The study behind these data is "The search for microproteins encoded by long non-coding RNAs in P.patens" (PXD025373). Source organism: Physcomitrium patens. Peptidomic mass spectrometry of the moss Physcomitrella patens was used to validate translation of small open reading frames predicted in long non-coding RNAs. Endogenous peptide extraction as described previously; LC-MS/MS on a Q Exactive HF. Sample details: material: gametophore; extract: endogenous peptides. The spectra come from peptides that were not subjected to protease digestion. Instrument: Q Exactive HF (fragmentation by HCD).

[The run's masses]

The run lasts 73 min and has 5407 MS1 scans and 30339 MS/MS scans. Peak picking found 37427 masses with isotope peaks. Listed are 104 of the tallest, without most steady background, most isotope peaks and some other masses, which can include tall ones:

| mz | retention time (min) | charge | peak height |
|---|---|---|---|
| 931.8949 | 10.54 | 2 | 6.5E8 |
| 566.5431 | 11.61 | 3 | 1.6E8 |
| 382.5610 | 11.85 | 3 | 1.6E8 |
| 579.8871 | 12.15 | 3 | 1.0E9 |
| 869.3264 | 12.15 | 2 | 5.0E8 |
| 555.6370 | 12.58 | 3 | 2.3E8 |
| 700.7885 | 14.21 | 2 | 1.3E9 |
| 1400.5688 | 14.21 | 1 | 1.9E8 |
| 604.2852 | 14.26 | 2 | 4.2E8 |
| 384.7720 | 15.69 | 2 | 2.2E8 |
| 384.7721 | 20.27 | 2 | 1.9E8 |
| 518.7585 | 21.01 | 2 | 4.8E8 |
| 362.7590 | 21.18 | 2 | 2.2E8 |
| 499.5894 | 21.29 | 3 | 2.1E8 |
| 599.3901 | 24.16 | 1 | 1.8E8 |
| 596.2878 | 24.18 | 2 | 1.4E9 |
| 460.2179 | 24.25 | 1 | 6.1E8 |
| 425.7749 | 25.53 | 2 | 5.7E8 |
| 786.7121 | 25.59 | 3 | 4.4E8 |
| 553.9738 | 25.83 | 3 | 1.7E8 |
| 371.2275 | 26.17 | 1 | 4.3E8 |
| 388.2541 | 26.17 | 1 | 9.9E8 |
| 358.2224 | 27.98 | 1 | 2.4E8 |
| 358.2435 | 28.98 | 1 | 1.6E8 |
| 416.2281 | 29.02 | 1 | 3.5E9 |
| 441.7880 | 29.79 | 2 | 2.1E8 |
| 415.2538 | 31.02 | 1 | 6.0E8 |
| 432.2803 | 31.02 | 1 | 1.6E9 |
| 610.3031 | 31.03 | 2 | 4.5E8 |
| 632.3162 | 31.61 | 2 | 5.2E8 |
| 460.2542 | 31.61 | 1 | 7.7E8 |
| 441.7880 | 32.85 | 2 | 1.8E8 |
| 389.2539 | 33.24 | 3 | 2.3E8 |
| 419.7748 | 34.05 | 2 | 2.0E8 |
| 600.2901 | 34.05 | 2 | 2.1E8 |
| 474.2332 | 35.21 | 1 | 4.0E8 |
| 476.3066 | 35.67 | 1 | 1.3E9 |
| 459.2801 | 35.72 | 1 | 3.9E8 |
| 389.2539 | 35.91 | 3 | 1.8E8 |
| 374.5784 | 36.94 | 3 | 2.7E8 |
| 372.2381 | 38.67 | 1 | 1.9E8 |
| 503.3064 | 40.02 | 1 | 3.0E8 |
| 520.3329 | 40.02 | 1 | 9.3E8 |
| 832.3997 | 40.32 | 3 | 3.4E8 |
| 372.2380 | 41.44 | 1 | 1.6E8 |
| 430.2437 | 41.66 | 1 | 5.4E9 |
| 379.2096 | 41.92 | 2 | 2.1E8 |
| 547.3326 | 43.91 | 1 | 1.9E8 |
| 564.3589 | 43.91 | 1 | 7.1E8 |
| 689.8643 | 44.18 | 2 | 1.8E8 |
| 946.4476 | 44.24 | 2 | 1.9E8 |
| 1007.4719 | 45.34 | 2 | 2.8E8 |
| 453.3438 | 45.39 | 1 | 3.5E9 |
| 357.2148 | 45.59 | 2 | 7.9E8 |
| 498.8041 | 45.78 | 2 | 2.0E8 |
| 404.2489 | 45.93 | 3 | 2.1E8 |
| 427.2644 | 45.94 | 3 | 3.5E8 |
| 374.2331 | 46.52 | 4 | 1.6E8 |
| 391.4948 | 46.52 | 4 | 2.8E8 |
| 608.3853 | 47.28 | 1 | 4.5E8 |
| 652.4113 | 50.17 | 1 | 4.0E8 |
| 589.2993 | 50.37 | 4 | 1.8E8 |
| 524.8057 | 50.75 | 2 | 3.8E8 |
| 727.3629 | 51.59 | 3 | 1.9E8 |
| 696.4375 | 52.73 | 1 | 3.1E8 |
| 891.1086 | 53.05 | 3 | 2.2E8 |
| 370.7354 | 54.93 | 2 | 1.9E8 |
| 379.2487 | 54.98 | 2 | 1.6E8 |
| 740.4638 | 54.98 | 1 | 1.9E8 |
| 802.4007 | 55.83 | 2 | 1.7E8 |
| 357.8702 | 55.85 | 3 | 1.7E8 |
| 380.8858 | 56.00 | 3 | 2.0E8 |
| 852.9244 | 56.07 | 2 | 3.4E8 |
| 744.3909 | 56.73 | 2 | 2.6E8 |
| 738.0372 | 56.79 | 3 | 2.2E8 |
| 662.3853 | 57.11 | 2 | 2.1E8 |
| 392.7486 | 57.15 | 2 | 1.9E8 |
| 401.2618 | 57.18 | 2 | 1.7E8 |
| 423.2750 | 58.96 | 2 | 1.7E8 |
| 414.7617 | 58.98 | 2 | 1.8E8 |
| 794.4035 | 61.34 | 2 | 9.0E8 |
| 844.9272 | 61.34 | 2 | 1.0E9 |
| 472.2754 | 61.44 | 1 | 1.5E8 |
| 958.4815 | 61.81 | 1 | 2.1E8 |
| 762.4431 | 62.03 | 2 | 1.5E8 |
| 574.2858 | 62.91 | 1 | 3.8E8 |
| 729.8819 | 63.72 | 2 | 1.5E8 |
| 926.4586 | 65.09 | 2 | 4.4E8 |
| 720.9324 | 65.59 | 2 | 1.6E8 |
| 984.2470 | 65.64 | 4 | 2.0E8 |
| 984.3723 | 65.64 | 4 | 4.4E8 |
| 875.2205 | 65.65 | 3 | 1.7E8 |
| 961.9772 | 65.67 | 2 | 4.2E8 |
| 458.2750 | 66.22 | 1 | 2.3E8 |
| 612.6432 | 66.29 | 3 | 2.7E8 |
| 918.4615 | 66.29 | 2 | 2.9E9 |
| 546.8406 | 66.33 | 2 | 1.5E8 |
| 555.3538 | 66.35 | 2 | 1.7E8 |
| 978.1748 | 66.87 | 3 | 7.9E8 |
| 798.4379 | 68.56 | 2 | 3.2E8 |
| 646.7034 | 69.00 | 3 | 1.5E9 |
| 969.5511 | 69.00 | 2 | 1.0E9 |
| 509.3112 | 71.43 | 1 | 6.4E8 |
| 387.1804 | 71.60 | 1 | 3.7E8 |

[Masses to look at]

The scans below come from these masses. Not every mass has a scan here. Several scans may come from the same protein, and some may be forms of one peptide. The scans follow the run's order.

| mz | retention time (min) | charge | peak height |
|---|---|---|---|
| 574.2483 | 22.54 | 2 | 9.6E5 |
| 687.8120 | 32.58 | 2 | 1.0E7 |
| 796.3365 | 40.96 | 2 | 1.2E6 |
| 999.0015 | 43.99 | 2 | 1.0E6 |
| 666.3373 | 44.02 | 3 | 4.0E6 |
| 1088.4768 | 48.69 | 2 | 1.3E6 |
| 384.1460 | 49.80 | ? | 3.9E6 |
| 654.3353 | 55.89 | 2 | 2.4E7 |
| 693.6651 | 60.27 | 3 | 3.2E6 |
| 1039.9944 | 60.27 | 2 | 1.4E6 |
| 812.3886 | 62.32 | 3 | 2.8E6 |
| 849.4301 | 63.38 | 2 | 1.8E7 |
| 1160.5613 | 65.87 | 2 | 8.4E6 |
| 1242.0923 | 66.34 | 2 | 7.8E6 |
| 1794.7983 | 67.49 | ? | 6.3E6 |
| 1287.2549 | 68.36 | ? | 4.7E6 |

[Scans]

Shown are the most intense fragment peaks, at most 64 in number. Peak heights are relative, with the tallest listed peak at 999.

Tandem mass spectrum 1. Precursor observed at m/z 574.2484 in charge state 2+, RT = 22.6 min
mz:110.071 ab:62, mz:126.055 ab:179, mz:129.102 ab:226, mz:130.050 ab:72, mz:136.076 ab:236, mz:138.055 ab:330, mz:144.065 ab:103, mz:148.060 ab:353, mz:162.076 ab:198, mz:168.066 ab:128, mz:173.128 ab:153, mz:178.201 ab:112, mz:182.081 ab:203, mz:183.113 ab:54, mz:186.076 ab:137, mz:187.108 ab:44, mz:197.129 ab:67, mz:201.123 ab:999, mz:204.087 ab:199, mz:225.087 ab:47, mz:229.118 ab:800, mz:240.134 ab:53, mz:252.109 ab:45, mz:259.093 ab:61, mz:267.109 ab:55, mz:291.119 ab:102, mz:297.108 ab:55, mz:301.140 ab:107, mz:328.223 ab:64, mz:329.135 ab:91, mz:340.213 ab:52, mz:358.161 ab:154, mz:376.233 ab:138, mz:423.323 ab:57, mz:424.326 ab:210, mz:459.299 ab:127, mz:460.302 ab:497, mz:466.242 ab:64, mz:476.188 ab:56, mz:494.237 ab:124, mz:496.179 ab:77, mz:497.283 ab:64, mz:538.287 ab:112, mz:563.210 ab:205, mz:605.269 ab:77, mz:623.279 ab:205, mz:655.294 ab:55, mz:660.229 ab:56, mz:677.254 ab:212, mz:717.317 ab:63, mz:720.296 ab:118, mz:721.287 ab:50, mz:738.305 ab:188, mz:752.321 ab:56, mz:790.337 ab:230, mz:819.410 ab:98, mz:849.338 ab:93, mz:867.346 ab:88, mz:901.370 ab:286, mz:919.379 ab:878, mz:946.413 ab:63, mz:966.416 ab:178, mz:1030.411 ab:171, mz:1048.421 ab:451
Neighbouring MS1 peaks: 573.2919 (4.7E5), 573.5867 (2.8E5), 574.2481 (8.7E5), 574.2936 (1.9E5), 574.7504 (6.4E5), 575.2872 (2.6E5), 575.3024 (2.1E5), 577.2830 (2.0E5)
Annotation:
| m/z | ion |
|---|---|
| 182.081 | y1 |
| 297.108 | y2 |
| 563.210 | y4 |
| 677.254 | y5 |
| 790.337 | y6 |
| 919.379 | y7 |
| 1048.421 | y8 |
| 229.118 | b2 |
| 358.161 | b3 |
| 966.416 | b8 |
| 660.229 | y5-NH3 |
| 901.370 | y7-H2O |
| 1030.411 | y8-H2O |
| 201.123 | a2 |
| 252.109 | NH internal |
| 259.093 | EE internal |
| 267.109 | HE internal |
| 494.237 | ELNH internal |
| 496.179 | NHED internal |
| 110.071 | imm. H |
| 136.076 | imm. Y |
Sequence: VEELNHEDY [high, 99%]

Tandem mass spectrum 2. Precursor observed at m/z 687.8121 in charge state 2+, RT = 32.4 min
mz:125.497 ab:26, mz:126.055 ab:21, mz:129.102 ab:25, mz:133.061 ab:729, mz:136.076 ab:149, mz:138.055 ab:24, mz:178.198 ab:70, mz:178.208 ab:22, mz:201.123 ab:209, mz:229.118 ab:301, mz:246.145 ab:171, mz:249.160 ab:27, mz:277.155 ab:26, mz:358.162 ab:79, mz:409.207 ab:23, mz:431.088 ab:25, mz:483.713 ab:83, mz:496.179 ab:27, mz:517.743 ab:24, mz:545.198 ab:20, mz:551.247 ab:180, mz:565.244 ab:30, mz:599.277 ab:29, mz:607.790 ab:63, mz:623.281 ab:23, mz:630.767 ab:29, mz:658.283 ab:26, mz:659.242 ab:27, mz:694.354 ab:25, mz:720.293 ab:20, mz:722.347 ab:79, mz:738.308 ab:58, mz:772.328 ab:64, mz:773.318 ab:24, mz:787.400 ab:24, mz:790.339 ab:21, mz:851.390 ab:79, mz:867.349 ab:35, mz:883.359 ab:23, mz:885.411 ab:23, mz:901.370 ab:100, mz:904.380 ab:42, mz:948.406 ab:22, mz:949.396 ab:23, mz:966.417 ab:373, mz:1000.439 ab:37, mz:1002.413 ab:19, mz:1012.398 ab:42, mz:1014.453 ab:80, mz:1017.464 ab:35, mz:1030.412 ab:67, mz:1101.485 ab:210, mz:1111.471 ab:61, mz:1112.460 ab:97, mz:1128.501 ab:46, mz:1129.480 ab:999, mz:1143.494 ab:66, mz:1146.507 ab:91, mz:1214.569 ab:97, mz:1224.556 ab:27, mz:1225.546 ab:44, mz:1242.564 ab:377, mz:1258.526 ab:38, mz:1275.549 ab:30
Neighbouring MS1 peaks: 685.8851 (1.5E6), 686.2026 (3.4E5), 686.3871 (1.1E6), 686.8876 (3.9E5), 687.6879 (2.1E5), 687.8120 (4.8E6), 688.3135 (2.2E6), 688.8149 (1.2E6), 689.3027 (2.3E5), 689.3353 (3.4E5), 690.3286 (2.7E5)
Compared with scan 1, the neutral mass is about 227.13 Da heavier. Shared peaks include that scan's b2, b3 and b8. Moved by the same mass: scan 1's y1 to 409.207 (y3 here), y4 to 790.339 (y6 here), y5 to 904.380 (y7 here), y6 to 1017.464 (y8 here), y7 to 1146.507 (y9 here).
Annotation:
| m/z | ion |
|---|---|
| 133.061 | y1 |
| 246.145 | y2 |
| 409.207 | y3 |
| 790.339 | y6 |
| 904.380 | y7 |
| 1017.464 | y8 |
| 1146.507 | y9 |
| 1275.549 | y10 |
| 229.118 | b2 |
| 358.162 | b3 |
| 722.347 | b6 |
| 851.390 | b7 |
| 966.417 | b8 |
| 483.713 | b8²⁺ |
| 1129.480 | b9 |
| 565.244 | b9²⁺ |
| 1242.564 | b10 |
| 772.328 | y6-H2O |
| 773.318 | y6-NH3 |
| 1000.439 | y8-NH3 |
| 1128.501 | y9-H2O |
| 1258.526 | y10-NH3 |
| 948.406 | b8-H2O |
| 949.396 | b8-NH3 |
| 1111.471 | b9-H2O |
| 1112.460 | b9-NH3 |
| 1224.556 | b10-H2O |
| 1225.546 | b10-NH3 |
| 201.123 | a2 |
| 694.354 | a6 |
| 1101.485 | a9 |
| 1214.569 | a10 |
| 249.160 | YL-CO internal |
| 277.155 | YL internal |
| 496.179 | NHED internal |
| 545.198 | HEDY internal |
| 136.076 | imm. Y |
Sequence: VEELNHEDYLN [high, 99%]

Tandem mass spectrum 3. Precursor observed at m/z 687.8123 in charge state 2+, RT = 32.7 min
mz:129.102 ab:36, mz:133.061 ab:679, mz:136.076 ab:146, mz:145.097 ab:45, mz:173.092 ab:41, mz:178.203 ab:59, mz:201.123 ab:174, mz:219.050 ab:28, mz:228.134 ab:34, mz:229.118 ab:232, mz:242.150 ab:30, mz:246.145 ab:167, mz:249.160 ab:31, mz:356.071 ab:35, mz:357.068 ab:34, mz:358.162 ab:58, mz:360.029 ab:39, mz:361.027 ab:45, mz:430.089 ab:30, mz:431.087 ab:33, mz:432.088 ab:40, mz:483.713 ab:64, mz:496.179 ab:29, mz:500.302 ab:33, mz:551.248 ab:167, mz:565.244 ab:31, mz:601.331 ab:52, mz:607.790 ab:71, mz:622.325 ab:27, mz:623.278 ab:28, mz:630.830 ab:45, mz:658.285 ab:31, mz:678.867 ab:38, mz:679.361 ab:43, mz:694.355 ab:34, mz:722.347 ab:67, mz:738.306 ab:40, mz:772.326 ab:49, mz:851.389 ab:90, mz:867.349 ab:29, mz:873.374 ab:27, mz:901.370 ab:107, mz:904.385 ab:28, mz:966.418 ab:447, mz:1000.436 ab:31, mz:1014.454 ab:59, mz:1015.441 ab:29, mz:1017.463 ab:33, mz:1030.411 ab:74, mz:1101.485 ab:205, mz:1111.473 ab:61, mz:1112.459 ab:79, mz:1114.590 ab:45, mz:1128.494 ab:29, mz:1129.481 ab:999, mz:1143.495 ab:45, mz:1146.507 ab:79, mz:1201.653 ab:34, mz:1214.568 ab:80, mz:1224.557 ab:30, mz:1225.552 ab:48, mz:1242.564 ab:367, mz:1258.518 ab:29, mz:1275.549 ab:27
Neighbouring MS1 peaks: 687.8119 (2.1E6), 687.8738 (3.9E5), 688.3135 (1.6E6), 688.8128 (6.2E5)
Same precursor as scan 2 and at about the same time. Shared peaks include scan 2's b9²⁺, b10, y1, y2, y7, y8, y9 and y10.
Annotation:
| m/z | ion |
|---|---|
| 133.061 | y1 |
| 246.145 | y2 |
| 904.385 | y7 |
| 1017.463 | y8 |
| 1146.507 | y9 |
| 1275.549 | y10 |
| 229.118 | b2 |
| 358.162 | b3 |
| 722.347 | b6 |
| 851.389 | b7 |
| 966.418 | b8 |
| 483.713 | b8²⁺ |
| 1129.481 | b9 |
| 565.244 | b9²⁺ |
| 1242.564 | b10 |
| 228.134 | y2-H2O |
| 772.326 | y6-H2O |
| 1000.436 | y8-NH3 |
| 1128.494 | y9-H2O |
| 1258.518 | y10-NH3 |
| 1111.473 | b9-H2O |
| 1112.459 | b9-NH3 |
| 1224.557 | b10-H2O |
| 201.123 | a2 |
| 694.355 | a6 |
| 1101.485 | a9 |
| 1214.568 | a10 |
| 496.179 | NHED internal |
| 136.076 | imm. Y |
Sequence: VEELNHEDYLN [high, 99%]

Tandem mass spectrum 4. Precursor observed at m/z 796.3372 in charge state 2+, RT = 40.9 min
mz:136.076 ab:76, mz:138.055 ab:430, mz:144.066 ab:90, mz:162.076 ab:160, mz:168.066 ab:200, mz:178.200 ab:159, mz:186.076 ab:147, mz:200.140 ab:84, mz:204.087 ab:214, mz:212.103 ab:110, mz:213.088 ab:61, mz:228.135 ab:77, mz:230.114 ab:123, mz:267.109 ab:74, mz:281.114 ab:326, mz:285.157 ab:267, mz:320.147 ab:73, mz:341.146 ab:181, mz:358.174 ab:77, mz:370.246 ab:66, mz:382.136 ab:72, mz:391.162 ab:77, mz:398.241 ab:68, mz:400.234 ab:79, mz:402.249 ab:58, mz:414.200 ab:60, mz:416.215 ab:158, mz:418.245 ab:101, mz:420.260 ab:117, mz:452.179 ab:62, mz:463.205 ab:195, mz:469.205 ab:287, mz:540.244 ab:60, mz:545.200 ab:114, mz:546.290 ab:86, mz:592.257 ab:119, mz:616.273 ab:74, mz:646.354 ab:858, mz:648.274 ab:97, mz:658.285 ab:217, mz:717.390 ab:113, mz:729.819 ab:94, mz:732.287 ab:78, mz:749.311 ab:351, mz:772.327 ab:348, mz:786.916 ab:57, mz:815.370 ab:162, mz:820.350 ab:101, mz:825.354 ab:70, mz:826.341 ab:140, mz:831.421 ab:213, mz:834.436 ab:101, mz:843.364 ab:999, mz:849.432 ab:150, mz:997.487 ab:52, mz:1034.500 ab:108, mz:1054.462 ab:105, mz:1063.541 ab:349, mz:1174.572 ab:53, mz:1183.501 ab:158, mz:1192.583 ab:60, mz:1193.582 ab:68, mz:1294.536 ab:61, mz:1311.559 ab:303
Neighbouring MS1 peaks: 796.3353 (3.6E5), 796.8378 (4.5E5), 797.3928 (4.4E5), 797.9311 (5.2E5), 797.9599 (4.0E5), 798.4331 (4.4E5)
Annotation:
| m/z | ion |
|---|---|
| 281.114 | y2 |
| 749.311 | y6 |
| 820.350 | y7 |
| 267.109 | b2 |
| 382.136 | b3 |
| 545.200 | b4 |
| 658.285 | b5 |
| 772.327 | b6 |
| 843.364 | b7 |
| 1054.462 | b9 |
| 1183.501 | b10 |
| 592.257 | b10²⁺ |
| 1311.559 | b11 |
| 729.819 | b12²⁺ |
| 391.162 | y3-H2O |
| 732.287 | y6-NH3 |
| 825.354 | b7-H2O |
| 826.341 | b7-NH3 |
| 1294.536 | b11-NH3 |
| 815.370 | a7 |
| 341.146 | PNE internal |
| 469.205 | PNEQ internal |
| 616.273 | PNEQF internal |
| 136.076 | imm. Y |
Sequence: HEDYLNAPNEQFD [high, 99%]
Likely co-fragmented peptide: GINIEPSYAVKTSPN/2 at m/z 795.41, with y2 230.114, b3 285.157, b4 398.241, y5 546.290, y10 1063.541, y11 1192.583

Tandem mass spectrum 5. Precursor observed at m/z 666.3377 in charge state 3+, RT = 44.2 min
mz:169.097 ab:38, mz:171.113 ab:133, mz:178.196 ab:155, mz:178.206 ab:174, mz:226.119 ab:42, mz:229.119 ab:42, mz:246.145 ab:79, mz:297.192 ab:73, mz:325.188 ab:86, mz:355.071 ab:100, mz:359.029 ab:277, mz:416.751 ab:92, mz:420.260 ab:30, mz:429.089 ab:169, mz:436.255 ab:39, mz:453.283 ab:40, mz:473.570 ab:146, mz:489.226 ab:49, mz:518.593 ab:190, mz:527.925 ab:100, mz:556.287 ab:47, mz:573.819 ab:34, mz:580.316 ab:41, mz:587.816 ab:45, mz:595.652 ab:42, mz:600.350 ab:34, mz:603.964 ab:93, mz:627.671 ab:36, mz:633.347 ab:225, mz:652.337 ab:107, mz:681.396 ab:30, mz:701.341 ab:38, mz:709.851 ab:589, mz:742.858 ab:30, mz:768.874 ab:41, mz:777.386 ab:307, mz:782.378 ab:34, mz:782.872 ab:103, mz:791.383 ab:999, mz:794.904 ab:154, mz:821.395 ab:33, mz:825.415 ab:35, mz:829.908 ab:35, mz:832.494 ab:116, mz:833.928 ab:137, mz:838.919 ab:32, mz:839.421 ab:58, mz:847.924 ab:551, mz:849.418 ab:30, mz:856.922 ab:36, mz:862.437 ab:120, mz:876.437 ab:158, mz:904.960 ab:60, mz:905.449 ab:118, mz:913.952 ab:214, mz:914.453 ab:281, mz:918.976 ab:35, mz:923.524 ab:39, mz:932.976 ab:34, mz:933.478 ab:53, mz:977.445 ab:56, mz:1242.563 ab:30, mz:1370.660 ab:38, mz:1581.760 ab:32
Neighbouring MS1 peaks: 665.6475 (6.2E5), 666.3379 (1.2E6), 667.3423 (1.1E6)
Compared with scan 3, the neutral mass is about 622.38 Da heavier. Shared peaks include that scan's y2. Shifted by that mass, divided by the ion's charge: scan 3's b8²⁺ to 794.904 (b15²⁺ here), b9²⁺ to 876.437 (b16²⁺ here).
Annotation:
| m/z | ion |
|---|---|
| 246.145 | y2 |
| 829.908 | y14²⁺ |
| 913.952 | y16²⁺ |
| 171.113 | b2 |
| 794.904 | b15²⁺ |
| 876.437 | b16²⁺ |
| 932.976 | b17²⁺ |
| 229.119 | y2-NH3 |
| 742.858 | y12-H2O²⁺ |
| 821.395 | y14-NH3²⁺ |
| 914.453 | y16²⁺ M+1 |
| 933.478 | b17²⁺ M+1 |
Sequence: AVPAGVKVEELNHEDYLN [fairly high, 90%]

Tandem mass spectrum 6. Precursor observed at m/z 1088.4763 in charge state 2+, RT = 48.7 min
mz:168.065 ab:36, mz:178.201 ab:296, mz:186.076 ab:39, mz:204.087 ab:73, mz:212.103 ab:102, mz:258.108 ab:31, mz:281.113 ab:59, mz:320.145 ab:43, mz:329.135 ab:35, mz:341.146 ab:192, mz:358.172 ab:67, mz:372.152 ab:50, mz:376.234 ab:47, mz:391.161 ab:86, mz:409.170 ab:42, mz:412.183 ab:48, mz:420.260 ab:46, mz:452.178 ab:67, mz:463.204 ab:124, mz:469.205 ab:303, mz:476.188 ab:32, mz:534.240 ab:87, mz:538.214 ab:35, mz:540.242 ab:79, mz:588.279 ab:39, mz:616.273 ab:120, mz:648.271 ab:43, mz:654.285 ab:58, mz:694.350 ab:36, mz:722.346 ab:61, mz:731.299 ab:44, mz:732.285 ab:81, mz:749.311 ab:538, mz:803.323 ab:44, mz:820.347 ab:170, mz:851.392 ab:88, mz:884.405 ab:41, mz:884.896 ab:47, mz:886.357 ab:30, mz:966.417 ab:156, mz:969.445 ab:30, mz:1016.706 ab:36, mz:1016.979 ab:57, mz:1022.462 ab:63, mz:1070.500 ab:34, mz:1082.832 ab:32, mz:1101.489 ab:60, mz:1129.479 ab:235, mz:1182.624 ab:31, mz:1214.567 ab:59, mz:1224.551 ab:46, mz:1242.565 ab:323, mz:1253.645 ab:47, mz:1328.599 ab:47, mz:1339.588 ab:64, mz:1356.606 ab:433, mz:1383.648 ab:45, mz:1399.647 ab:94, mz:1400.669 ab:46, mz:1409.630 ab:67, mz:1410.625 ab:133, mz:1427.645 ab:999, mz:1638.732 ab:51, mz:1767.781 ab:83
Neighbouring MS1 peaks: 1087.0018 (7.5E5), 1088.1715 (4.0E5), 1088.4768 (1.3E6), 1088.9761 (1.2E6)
Compared with scan 4, the neutral mass is about 584.28 Da heavier. The peaks in common include that scan's y2, y6 and y7. Shifted by that mass: scan 4's b2 to 851.392 (b7 here), b3 to 966.417 (b8 here), b4 to 1129.479 (b9 here), b5 to 1242.565 (b10 here), b6 to 1356.606 (b11 here).
Annotation:
| m/z | ion |
|---|---|
| 281.113 | y2 |
| 409.170 | y3 |
| 538.214 | y4 |
| 749.311 | y6 |
| 820.347 | y7 |
| 722.346 | b6 |
| 851.392 | b7 |
| 966.417 | b8 |
| 1129.479 | b9 |
| 1242.565 | b10 |
| 1356.606 | b11 |
| 1427.645 | b12 |
| 1638.732 | b14 |
| 1767.781 | b15 |
| 391.161 | y3-H2O |
| 731.299 | y6-H2O |
| 732.285 | y6-NH3 |
| 803.323 | y7-NH3 |
| 1224.551 | b10-H2O |
| 1339.588 | b11-NH3 |
| 1409.630 | b12-H2O |
| 1410.625 | b12-NH3 |
| 694.350 | a6 |
| 1101.489 | a9 |
| 1214.567 | a10 |
| 1399.647 | a12 |
| 212.103 | PN internal |
| 258.108 | EQ internal |
| 341.146 | PNE internal |
| 372.152 | NEQ internal |
| 412.183 | APNE internal |
| 469.205 | PNEQ internal |
| 616.273 | PNEQF internal |
Sequence: VEELNHEDYLNAPNEQFD [high, 99%]

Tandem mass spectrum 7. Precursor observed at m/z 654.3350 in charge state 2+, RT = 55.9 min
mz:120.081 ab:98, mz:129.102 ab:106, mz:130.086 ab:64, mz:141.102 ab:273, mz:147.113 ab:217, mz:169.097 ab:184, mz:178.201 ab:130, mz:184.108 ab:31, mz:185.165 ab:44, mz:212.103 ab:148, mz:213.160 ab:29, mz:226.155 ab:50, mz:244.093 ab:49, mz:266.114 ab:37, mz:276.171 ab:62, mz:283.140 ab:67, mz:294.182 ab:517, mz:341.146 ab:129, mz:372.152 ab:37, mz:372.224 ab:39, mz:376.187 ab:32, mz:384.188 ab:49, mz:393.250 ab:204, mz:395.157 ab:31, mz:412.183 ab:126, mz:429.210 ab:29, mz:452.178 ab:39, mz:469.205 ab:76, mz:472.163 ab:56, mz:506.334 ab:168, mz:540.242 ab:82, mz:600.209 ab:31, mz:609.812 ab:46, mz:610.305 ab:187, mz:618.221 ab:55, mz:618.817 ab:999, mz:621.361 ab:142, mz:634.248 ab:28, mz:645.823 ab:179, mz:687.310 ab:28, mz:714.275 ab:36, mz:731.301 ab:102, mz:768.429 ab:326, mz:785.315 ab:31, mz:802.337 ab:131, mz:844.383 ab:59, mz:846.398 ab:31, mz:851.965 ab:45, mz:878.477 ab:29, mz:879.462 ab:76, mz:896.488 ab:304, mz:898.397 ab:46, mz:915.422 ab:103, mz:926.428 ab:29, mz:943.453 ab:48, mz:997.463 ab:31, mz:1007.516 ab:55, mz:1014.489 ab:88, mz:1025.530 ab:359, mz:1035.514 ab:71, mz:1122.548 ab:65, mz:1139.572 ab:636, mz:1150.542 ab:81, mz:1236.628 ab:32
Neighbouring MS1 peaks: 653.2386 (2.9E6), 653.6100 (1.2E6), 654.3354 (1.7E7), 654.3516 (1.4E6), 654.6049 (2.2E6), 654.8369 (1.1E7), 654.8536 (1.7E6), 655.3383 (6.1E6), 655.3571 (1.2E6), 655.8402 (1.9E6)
Annotation:
| m/z | ion |
|---|---|
| 147.113 | y1 |
| 294.182 | y2 |
| 393.250 | y3 |
| 506.334 | y4 |
| 621.361 | y5 |
| 768.429 | y6 |
| 896.488 | y7 |
| 1025.530 | y8 |
| 1139.572 | y9 |
| 1236.628 | y10 |
| 618.817 | y10²⁺ |
| 169.097 | b2 |
| 283.140 | b3 |
| 412.183 | b4 |
| 540.242 | b5 |
| 687.310 | b6 |
| 802.337 | b7 |
| 915.422 | b8 |
| 1014.489 | b9 |
| 129.102 | y1-H2O |
| 130.086 | y1-NH3 |
| 276.171 | y2-H2O |
| 878.477 | y7-H2O |
| 879.462 | y7-NH3 |
| 1007.516 | y8-H2O |
| 1122.548 | y9-NH3 |
| 609.812 | y10-H2O²⁺ |
| 610.305 | y10-NH3²⁺ |
| 266.114 | b3-NH3 |
| 395.157 | b4-NH3 |
| 785.315 | b7-NH3 |
| 898.397 | b8-NH3 |
| 997.463 | b9-NH3 |
| 141.102 | a2 |
| 384.188 | a4 |
| 645.823 | prec-NH3²⁺ |
| 184.108 | PN-CO internal |
| 185.165 | IV-CO internal |
| 212.103 | PN internal |
| 213.160 | IV internal |
| 244.093 | NE internal |
| 341.146 | PNE internal |
| 372.152 | NEQ internal |
| 376.187 | FDI internal |
| 469.205 | PNEQ internal |
| 731.301 | PNEQFD internal |
| 120.081 | imm. F |
Sequence: APNEQFDIVFK [high, 99%]

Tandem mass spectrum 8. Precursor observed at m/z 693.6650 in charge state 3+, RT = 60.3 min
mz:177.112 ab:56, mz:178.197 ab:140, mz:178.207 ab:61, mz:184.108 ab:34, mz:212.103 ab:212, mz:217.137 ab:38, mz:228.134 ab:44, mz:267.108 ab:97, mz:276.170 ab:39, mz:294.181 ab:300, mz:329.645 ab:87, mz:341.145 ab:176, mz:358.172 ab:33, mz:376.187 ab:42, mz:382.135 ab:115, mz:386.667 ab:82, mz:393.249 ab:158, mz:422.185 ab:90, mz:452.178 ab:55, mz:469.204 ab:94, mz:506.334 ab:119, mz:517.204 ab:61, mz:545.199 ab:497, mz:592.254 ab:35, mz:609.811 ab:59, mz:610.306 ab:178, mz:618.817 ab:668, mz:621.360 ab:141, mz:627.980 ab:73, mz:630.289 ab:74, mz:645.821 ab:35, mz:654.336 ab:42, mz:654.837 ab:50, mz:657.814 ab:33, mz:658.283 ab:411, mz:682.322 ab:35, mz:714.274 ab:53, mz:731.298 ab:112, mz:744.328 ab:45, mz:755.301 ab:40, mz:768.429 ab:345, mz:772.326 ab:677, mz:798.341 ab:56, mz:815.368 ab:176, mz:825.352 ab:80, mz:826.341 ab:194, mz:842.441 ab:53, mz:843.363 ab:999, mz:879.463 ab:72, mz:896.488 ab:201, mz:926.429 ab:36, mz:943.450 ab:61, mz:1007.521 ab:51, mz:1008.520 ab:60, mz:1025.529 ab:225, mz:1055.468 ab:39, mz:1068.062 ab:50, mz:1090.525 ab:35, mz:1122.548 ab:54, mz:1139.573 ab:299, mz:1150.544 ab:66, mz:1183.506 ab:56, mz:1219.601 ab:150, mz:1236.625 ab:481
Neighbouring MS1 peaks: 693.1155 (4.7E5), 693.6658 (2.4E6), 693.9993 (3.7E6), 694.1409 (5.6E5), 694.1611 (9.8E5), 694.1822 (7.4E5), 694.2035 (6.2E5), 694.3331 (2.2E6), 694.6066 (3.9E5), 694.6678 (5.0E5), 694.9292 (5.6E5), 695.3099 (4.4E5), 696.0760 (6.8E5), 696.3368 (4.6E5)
Relative to scan 4, this peptide measures about 487.31 Da heavier. Recurring here: scan 4's b2, b3, b4, b5, b6, b7, b10 and b10²⁺. Shifted by that mass: scan 4's y2 to 768.429 (y6 here), y6 to 1236.625 (y10 here).
Annotation:
| m/z | ion |
|---|---|
| 294.181 | y2 |
| 393.249 | y3 |
| 506.334 | y4 |
| 621.360 | y5 |
| 768.429 | y6 |
| 896.488 | y7 |
| 1025.529 | y8 |
| 1139.573 | y9 |
| 1236.625 | y10 |
| 618.817 | y10²⁺ |
| 654.336 | y11²⁺ |
| 267.108 | b2 |
| 382.135 | b3 |
| 545.199 | b4 |
| 658.283 | b5 |
| 329.645 | b5²⁺ |
| 772.326 | b6 |
| 386.667 | b6²⁺ |
| 843.363 | b7 |
| 422.185 | b7²⁺ |
| 1183.506 | b10 |
| 592.254 | b10²⁺ |
| 276.170 | y2-H2O |
| 879.463 | y7-NH3 |
| 1007.521 | y8-H2O |
| 1122.548 | y9-NH3 |
| 1219.601 | y10-NH3 |
| 609.811 | y10-H2O²⁺ |
| 610.306 | y10-NH3²⁺ |
| 645.821 | y11-NH3²⁺ |
| 755.301 | b6-NH3 |
| 825.352 | b7-H2O |
| 826.341 | b7-NH3 |
| 517.204 | a4 |
| 630.289 | a5 |
| 744.328 | a6 |
| 815.368 | a7 |
| 184.108 | PN-CO internal |
| 212.103 | PN internal |
| 228.134 | LN internal |
| 341.145 | PNE internal |
| 376.187 | FDI internal |
| 469.204 | PNEQ internal |
| 731.298 | PNEQFD internal |
| 654.837 | y11²⁺ M+1 |
| 1008.520 | y8-H2O M+1 |
Sequence: HEDYLNAPNEQFDIVFK [high, 99%]

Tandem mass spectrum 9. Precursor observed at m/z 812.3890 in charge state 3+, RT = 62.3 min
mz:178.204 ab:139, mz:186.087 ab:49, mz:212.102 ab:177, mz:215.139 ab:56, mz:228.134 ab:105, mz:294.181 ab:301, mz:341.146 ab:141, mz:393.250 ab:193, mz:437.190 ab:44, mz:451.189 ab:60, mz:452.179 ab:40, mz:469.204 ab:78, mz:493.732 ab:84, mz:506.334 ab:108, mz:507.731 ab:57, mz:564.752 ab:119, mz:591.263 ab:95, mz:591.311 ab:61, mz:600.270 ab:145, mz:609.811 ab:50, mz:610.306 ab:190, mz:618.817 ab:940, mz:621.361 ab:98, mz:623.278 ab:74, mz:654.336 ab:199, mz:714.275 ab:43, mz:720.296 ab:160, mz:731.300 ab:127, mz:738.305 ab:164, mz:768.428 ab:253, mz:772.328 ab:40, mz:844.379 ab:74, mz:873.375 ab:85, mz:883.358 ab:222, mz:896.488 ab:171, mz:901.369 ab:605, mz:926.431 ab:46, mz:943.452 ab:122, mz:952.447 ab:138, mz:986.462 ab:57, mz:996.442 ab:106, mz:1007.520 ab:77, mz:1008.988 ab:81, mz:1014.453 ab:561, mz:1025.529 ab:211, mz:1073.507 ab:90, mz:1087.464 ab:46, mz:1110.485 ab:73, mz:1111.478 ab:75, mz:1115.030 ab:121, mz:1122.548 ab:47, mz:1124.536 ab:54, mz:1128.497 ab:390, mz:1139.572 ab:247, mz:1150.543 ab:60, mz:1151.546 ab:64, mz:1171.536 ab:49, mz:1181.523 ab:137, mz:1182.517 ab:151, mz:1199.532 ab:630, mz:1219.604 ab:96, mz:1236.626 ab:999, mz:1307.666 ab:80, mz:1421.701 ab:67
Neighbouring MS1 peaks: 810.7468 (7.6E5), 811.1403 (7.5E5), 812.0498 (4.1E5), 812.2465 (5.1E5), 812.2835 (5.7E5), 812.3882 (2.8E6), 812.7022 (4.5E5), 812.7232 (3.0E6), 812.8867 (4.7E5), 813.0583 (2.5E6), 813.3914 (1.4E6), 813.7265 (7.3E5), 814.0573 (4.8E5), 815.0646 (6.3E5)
Compared with scan 8, the neutral mass is about 356.17 Da heavier. The peaks in common include scan 8's y5, y6, y7, y8, y9, y10, y10²⁺ and y11²⁺. Shifted by that mass, divided by the ion's charge: that scan's b2 to 623.278 (b5 here), b3 to 738.305 (b6 here), b4 to 901.369 (b7 here), b5 to 1014.453 (b8 here), b5²⁺ to 507.731 (b8²⁺ here).
Annotation:
| m/z | ion |
|---|---|
| 294.181 | y2 |
| 393.250 | y3 |
| 506.334 | y4 |
| 621.361 | y5 |
| 768.428 | y6 |
| 896.488 | y7 |
| 1025.529 | y8 |
| 1139.572 | y9 |
| 1236.626 | y10 |
| 618.817 | y10²⁺ |
| 1307.666 | y11 |
| 654.336 | y11²⁺ |
| 1421.701 | y12 |
| 623.278 | b5 |
| 738.305 | b6 |
| 901.369 | b7 |
| 451.189 | b7²⁺ |
| 1014.453 | b8 |
| 507.731 | b8²⁺ |
| 1128.497 | b9 |
| 564.752 | b9²⁺ |
| 1199.532 | b10 |
| 600.270 | b10²⁺ |
| 1007.520 | y8-H2O |
| 1122.548 | y9-NH3 |
| 1219.604 | y10-NH3 |
| 609.811 | y10-H2O²⁺ |
| 610.306 | y10-NH3²⁺ |
| 720.296 | b6-H2O |
| 883.358 | b7-H2O |
| 996.442 | b8-H2O |
| 1110.485 | b9-H2O |
| 1111.478 | b9-NH3 |
| 1181.523 | b10-H2O |
| 591.263 | b10-H2O²⁺ |
| 215.139 | a2 |
| 873.375 | a7 |
| 986.462 | a8 |
| 1171.536 | a10 |
| 186.087 | NA internal |
| 212.102 | PN internal |
| 228.134 | LN internal |
| 341.146 | PNE internal |
| 469.204 | PNEQ internal |
| 731.300 | PNEQFD internal |
| 1182.517 | b10-H2O M+1 |
Sequence: ELNHEDYLNAPNEQFDIVFK [high, 99%]

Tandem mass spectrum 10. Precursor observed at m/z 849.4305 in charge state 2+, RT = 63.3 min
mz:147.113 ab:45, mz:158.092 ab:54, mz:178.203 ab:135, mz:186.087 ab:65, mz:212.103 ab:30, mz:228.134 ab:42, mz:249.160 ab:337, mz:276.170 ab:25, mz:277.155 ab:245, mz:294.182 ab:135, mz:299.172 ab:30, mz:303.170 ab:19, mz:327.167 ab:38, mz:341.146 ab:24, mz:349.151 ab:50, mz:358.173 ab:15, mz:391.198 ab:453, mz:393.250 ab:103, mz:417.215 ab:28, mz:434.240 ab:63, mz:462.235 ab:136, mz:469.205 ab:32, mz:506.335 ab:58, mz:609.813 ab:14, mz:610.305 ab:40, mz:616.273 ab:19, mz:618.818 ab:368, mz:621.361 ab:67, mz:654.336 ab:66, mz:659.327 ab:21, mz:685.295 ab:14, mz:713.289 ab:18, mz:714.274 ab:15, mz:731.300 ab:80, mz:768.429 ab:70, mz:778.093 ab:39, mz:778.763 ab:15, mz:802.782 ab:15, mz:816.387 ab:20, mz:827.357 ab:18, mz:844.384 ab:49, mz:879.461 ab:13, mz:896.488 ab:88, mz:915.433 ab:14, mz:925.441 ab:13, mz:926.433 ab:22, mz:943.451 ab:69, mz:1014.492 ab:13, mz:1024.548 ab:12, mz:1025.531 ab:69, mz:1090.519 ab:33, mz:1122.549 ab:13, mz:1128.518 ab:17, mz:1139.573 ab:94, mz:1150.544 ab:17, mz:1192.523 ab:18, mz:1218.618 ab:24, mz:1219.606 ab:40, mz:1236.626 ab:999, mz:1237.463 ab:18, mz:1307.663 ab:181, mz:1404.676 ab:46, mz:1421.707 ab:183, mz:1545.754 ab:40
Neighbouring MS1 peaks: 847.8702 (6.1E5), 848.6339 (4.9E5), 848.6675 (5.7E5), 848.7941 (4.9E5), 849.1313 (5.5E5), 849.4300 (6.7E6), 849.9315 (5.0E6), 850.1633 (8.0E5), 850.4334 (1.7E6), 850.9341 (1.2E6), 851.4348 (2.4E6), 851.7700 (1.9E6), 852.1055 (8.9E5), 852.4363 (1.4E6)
Against scan 8, the neutral mass is about 381.13 Da lighter. Recurring here: that scan's y5, y6, y7, y8, y9, y10, y10²⁺ and y11²⁺. Moved by the same mass: that scan's b5 to 277.155 (b2 here), b6 to 391.198 (b3 here), b7 to 462.235 (b4 here).
Annotation:
| m/z | ion |
|---|---|
| 147.113 | y1 |
| 294.182 | y2 |
| 393.250 | y3 |
| 506.335 | y4 |
| 621.361 | y5 |
| 768.429 | y6 |
| 896.488 | y7 |
| 1025.531 | y8 |
| 1139.573 | y9 |
| 1236.626 | y10 |
| 618.818 | y10²⁺ |
| 1307.663 | y11 |
| 654.336 | y11²⁺ |
| 1421.707 | y12 |
| 277.155 | b2 |
| 391.198 | b3 |
| 462.235 | b4 |
| 1192.523 | b10 |
| 1404.676 | b12 |
| 276.170 | y2-H2O |
| 879.461 | y7-NH3 |
| 1122.549 | y9-NH3 |
| 1218.618 | y10-H2O |
| 1219.606 | y10-NH3 |
| 609.813 | y10-H2O²⁺ |
| 610.305 | y10-NH3²⁺ |
| 249.160 | a2 |
| 434.240 | a4 |
| 158.092 | NA-CO internal |
| 186.087 | NA internal |
| 212.103 | PN internal |
| 228.134 | LN internal |
| 299.172 | LNA internal |
| 341.146 | PNE internal |
| 469.205 | PNEQ internal |
| 616.273 | PNEQF internal |
| 731.300 | PNEQFD internal |
Sequence: YLNAPNEQFDIVFK [high, 99%]

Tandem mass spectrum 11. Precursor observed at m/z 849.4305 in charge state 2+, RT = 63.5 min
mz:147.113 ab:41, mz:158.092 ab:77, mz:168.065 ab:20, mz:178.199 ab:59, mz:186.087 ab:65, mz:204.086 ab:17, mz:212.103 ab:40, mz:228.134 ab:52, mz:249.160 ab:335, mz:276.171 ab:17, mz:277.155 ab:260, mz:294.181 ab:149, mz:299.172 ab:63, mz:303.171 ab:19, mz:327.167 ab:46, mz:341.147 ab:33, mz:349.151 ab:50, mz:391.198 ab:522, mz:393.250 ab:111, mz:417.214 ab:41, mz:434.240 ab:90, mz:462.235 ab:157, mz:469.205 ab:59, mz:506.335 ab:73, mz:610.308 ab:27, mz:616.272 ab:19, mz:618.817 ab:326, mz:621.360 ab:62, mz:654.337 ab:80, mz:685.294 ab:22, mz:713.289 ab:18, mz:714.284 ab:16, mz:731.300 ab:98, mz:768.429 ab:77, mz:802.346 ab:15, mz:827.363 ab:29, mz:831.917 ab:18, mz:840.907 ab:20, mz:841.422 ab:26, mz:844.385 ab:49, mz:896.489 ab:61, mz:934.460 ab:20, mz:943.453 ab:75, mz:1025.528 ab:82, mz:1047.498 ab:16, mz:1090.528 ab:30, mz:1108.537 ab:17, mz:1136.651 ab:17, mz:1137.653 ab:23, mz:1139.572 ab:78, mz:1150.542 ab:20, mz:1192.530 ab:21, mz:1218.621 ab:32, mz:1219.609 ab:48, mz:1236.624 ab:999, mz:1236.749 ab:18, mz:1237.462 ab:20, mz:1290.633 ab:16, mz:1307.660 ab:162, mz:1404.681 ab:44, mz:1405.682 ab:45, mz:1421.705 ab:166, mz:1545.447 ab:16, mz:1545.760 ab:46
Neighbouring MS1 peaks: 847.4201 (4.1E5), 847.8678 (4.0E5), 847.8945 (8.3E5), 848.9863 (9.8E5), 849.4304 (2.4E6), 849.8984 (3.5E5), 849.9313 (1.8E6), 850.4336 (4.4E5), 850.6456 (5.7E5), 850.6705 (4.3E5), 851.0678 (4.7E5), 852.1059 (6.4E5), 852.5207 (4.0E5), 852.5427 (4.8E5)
The same precursor as scan 10 and at about the same time. The peaks in common include that scan's y7, y8, y9, y10, y10²⁺, y11, y11²⁺ and y12.
Annotation:
| m/z | ion |
|---|---|
| 147.113 | y1 |
| 294.181 | y2 |
| 393.250 | y3 |
| 506.335 | y4 |
| 621.360 | y5 |
| 768.429 | y6 |
| 896.489 | y7 |
| 1025.528 | y8 |
| 1139.572 | y9 |
| 1236.624 | y10 |
| 618.817 | y10²⁺ |
| 1307.660 | y11 |
| 654.337 | y11²⁺ |
| 1421.705 | y12 |
| 277.155 | b2 |
| 391.198 | b3 |
| 462.235 | b4 |
| 1192.530 | b10 |
| 1404.681 | b12 |
| 276.171 | y2-H2O |
| 1218.621 | y10-H2O |
| 1219.609 | y10-NH3 |
| 610.308 | y10-NH3²⁺ |
| 1290.633 | y11-NH3 |
| 249.160 | a2 |
| 434.240 | a4 |
| 158.092 | NA-CO internal |
| 186.087 | NA internal |
| 212.103 | PN internal |
| 228.134 | LN internal |
| 299.172 | LNA internal |
| 341.147 | PNE internal |
| 469.205 | PNEQ internal |
| 616.272 | PNEQF internal |
| 731.300 | PNEQFD internal |
| 1405.682 | b12 M+1 |
Sequence: YLNAPNEQFDIVFK [high, 99%]

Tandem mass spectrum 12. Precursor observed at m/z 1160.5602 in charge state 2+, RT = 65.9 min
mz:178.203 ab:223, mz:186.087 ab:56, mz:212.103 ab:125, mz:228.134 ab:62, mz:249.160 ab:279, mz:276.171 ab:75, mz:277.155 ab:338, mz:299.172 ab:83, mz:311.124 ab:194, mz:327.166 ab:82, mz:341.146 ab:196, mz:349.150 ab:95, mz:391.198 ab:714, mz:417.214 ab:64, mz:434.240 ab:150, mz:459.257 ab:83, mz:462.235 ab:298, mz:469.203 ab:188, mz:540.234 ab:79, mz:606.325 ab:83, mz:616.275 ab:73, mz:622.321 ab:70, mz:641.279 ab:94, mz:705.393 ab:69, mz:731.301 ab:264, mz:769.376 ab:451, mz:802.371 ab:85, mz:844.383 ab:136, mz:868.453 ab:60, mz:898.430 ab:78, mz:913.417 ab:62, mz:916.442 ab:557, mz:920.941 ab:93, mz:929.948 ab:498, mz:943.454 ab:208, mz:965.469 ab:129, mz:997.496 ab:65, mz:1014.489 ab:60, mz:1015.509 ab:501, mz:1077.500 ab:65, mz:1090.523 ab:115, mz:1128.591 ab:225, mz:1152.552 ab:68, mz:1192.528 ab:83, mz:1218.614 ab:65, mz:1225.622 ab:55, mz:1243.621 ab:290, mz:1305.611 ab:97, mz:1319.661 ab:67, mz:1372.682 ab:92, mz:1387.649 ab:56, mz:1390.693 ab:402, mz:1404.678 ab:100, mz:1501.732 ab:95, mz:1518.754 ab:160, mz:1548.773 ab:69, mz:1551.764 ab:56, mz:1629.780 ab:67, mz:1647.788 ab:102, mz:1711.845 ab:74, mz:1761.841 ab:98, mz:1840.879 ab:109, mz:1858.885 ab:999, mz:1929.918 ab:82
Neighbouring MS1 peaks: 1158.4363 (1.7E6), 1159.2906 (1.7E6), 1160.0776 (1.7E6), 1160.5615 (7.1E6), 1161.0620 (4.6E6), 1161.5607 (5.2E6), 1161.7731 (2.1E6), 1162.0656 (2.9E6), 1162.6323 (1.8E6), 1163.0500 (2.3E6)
Compared with scan 10, this peptide measures about 622.26 Da heavier. The peaks in common include that scan's b2, b3, b4, b10 and b12. Moved by the same mass: scan 10's y1 to 769.376 (y7 here), y2 to 916.442 (y8 here), y3 to 1015.509 (y9 here), y4 to 1128.591 (y10 here), y5 to 1243.621 (y11 here).
Annotation:
| m/z | ion |
|---|---|
| 311.124 | y2 |
| 540.234 | y5 |
| 641.279 | y6 |
| 769.376 | y7 |
| 916.442 | y8 |
| 1015.509 | y9 |
| 1128.591 | y10 |
| 1243.621 | y11 |
| 622.321 | y11²⁺ |
| 1390.693 | y12 |
| 1518.754 | y13 |
| 1647.788 | y14 |
| 1761.841 | y15 |
| 1858.885 | y16 |
| 929.948 | y16²⁺ |
| 1929.918 | y17 |
| 965.469 | y17²⁺ |
| 277.155 | b2 |
| 391.198 | b3 |
| 462.235 | b4 |
| 802.371 | b7 |
| 1077.500 | b9 |
| 1192.528 | b10 |
| 1305.611 | b11 |
| 1404.678 | b12 |
| 1551.764 | b13 |
| 898.430 | y8-H2O |
| 997.496 | y9-H2O |
| 1225.622 | y11-H2O |
| 1372.682 | y12-H2O |
| 1501.732 | y13-NH3 |
| 1629.780 | y14-H2O |
| 1840.879 | y16-H2O |
| 920.941 | y16-H2O²⁺ |
| 1387.649 | b12-NH3 |
| 249.160 | a2 |
| 434.240 | a4 |
| 186.087 | NA internal |
| 212.103 | PN internal |
| 228.134 | LN internal |
| 276.171 | FK internal |
| 299.172 | LNA internal |
| 341.146 | PNE internal |
| 469.203 | PNEQ internal |
| 616.275 | PNEQF internal |
| 731.301 | PNEQFD internal |
Sequence: YLNAPNEQFDIVFKTAGTYE [high, 99%]

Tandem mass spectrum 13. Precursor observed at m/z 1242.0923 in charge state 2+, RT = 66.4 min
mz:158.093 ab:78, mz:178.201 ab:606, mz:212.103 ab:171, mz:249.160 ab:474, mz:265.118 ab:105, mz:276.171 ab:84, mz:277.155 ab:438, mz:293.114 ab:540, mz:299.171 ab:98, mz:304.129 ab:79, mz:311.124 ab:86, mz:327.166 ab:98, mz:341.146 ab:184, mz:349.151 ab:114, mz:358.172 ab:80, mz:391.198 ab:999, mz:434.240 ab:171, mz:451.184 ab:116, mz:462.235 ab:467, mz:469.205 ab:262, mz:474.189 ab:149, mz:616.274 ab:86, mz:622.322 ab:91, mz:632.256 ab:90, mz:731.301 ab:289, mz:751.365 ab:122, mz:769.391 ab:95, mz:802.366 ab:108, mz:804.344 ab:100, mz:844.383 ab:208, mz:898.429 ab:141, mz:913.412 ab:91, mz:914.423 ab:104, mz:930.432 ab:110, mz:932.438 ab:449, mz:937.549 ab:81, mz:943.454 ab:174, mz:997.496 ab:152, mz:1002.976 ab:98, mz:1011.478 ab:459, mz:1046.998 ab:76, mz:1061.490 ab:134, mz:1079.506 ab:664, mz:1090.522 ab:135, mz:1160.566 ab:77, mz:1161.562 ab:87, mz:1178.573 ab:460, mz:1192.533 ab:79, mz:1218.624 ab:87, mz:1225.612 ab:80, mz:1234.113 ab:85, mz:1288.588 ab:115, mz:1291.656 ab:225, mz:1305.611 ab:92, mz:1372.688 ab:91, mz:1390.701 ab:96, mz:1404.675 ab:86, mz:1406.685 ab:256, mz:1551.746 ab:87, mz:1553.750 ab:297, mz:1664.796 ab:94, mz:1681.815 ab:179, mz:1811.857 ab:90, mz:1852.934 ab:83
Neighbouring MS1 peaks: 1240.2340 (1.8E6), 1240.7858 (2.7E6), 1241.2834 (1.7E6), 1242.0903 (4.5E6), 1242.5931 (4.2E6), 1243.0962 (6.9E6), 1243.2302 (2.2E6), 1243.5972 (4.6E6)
Against scan 12, the neutral mass is about 163.06 Da heavier. The peaks in common include scan 12's b2, b3, b4, b7, b10, b11, b12 and b13. Shifted by that mass: scan 12's y2 to 474.189 (y3 here), y6 to 804.344 (y7 here), y7 to 932.438 (y8 here), y8 to 1079.506 (y9 here), y9 to 1178.573 (y10 here).
Annotation:
| m/z | ion |
|---|---|
| 311.124 | y2 |
| 474.189 | y3 |
| 632.256 | y5 |
| 804.344 | y7 |
| 932.438 | y8 |
| 1079.506 | y9 |
| 1178.573 | y10 |
| 1291.656 | y11 |
| 1406.685 | y12 |
| 1553.750 | y13 |
| 1681.815 | y14 |
| 1011.478 | y17²⁺ |
| 1046.998 | y18²⁺ |
| 1160.566 | y20²⁺ |
| 277.155 | b2 |
| 391.198 | b3 |
| 462.235 | b4 |
| 802.366 | b7 |
| 930.432 | b8 |
| 1192.533 | b10 |
| 1305.611 | b11 |
| 1404.675 | b12 |
| 1551.746 | b13 |
| 293.114 | y2-H2O |
| 914.423 | y8-H2O |
| 1061.490 | y9-H2O |
| 1664.796 | y14-NH3 |
| 913.412 | b8-NH3 |
| 1288.588 | b11-NH3 |
| 249.160 | a2 |
| 434.240 | a4 |
| 212.103 | PN internal |
| 265.118 | TY internal |
| 276.171 | FK internal |
| 299.171 | LNA internal |
| 341.146 | PNE internal |
| 451.184 | GTYE internal |
| 469.205 | PNEQ internal |
| 616.274 | PNEQF internal |
| 731.301 | PNEQFD internal |
Sequence: YLNAPNEQFDIVFKTAGTYEY [high, 99%]

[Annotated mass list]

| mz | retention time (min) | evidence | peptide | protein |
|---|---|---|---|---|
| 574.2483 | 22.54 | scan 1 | VEELNHEDY | Plastocyanin (A9RDX6) |
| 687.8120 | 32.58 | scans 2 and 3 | VEELNHEDYLN | Plastocyanin (A9RDX6) |
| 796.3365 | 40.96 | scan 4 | HEDYLNAPNEQFD | Plastocyanin (A9RDX6) |
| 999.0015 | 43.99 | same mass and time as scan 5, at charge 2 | AVPAGVKVEELNHEDYLN | Plastocyanin (A9RDX6) |
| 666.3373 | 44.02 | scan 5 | AVPAGVKVEELNHEDYLN | Plastocyanin (A9RDX6) |
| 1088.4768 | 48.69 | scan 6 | VEELNHEDYLNAPNEQFD | Plastocyanin (A9RDX6) |
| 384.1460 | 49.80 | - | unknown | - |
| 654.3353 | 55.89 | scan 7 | APNEQFDIVFK | Plastocyanin (A9RDX6) |
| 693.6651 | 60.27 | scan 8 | HEDYLNAPNEQFDIVFK | Plastocyanin (A9RDX6) |
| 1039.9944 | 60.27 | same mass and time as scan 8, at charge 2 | HEDYLNAPNEQFDIVFK | Plastocyanin (A9RDX6) |
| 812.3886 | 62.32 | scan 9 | ELNHEDYLNAPNEQFDIVFK | Plastocyanin (A9RDX6) |
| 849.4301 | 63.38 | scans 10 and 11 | YLNAPNEQFDIVFK | Plastocyanin (A9RDX6) |
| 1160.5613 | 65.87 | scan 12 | YLNAPNEQFDIVFKTAGTYE | Plastocyanin (A9RDX6) |
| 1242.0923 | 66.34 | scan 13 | YLNAPNEQFDIVFKTAGTYEY | Plastocyanin (A9RDX6) |
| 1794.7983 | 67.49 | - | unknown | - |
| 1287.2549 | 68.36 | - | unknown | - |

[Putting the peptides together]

- Scans 1, 2, 3, 4, 5, 6, 7, 8, 9, 10, 11, 12 and 13: 11 peptides of Plastocyanin (LOC112295042, A9RDX6). These scans cover residues 114-149 of its 166 residues.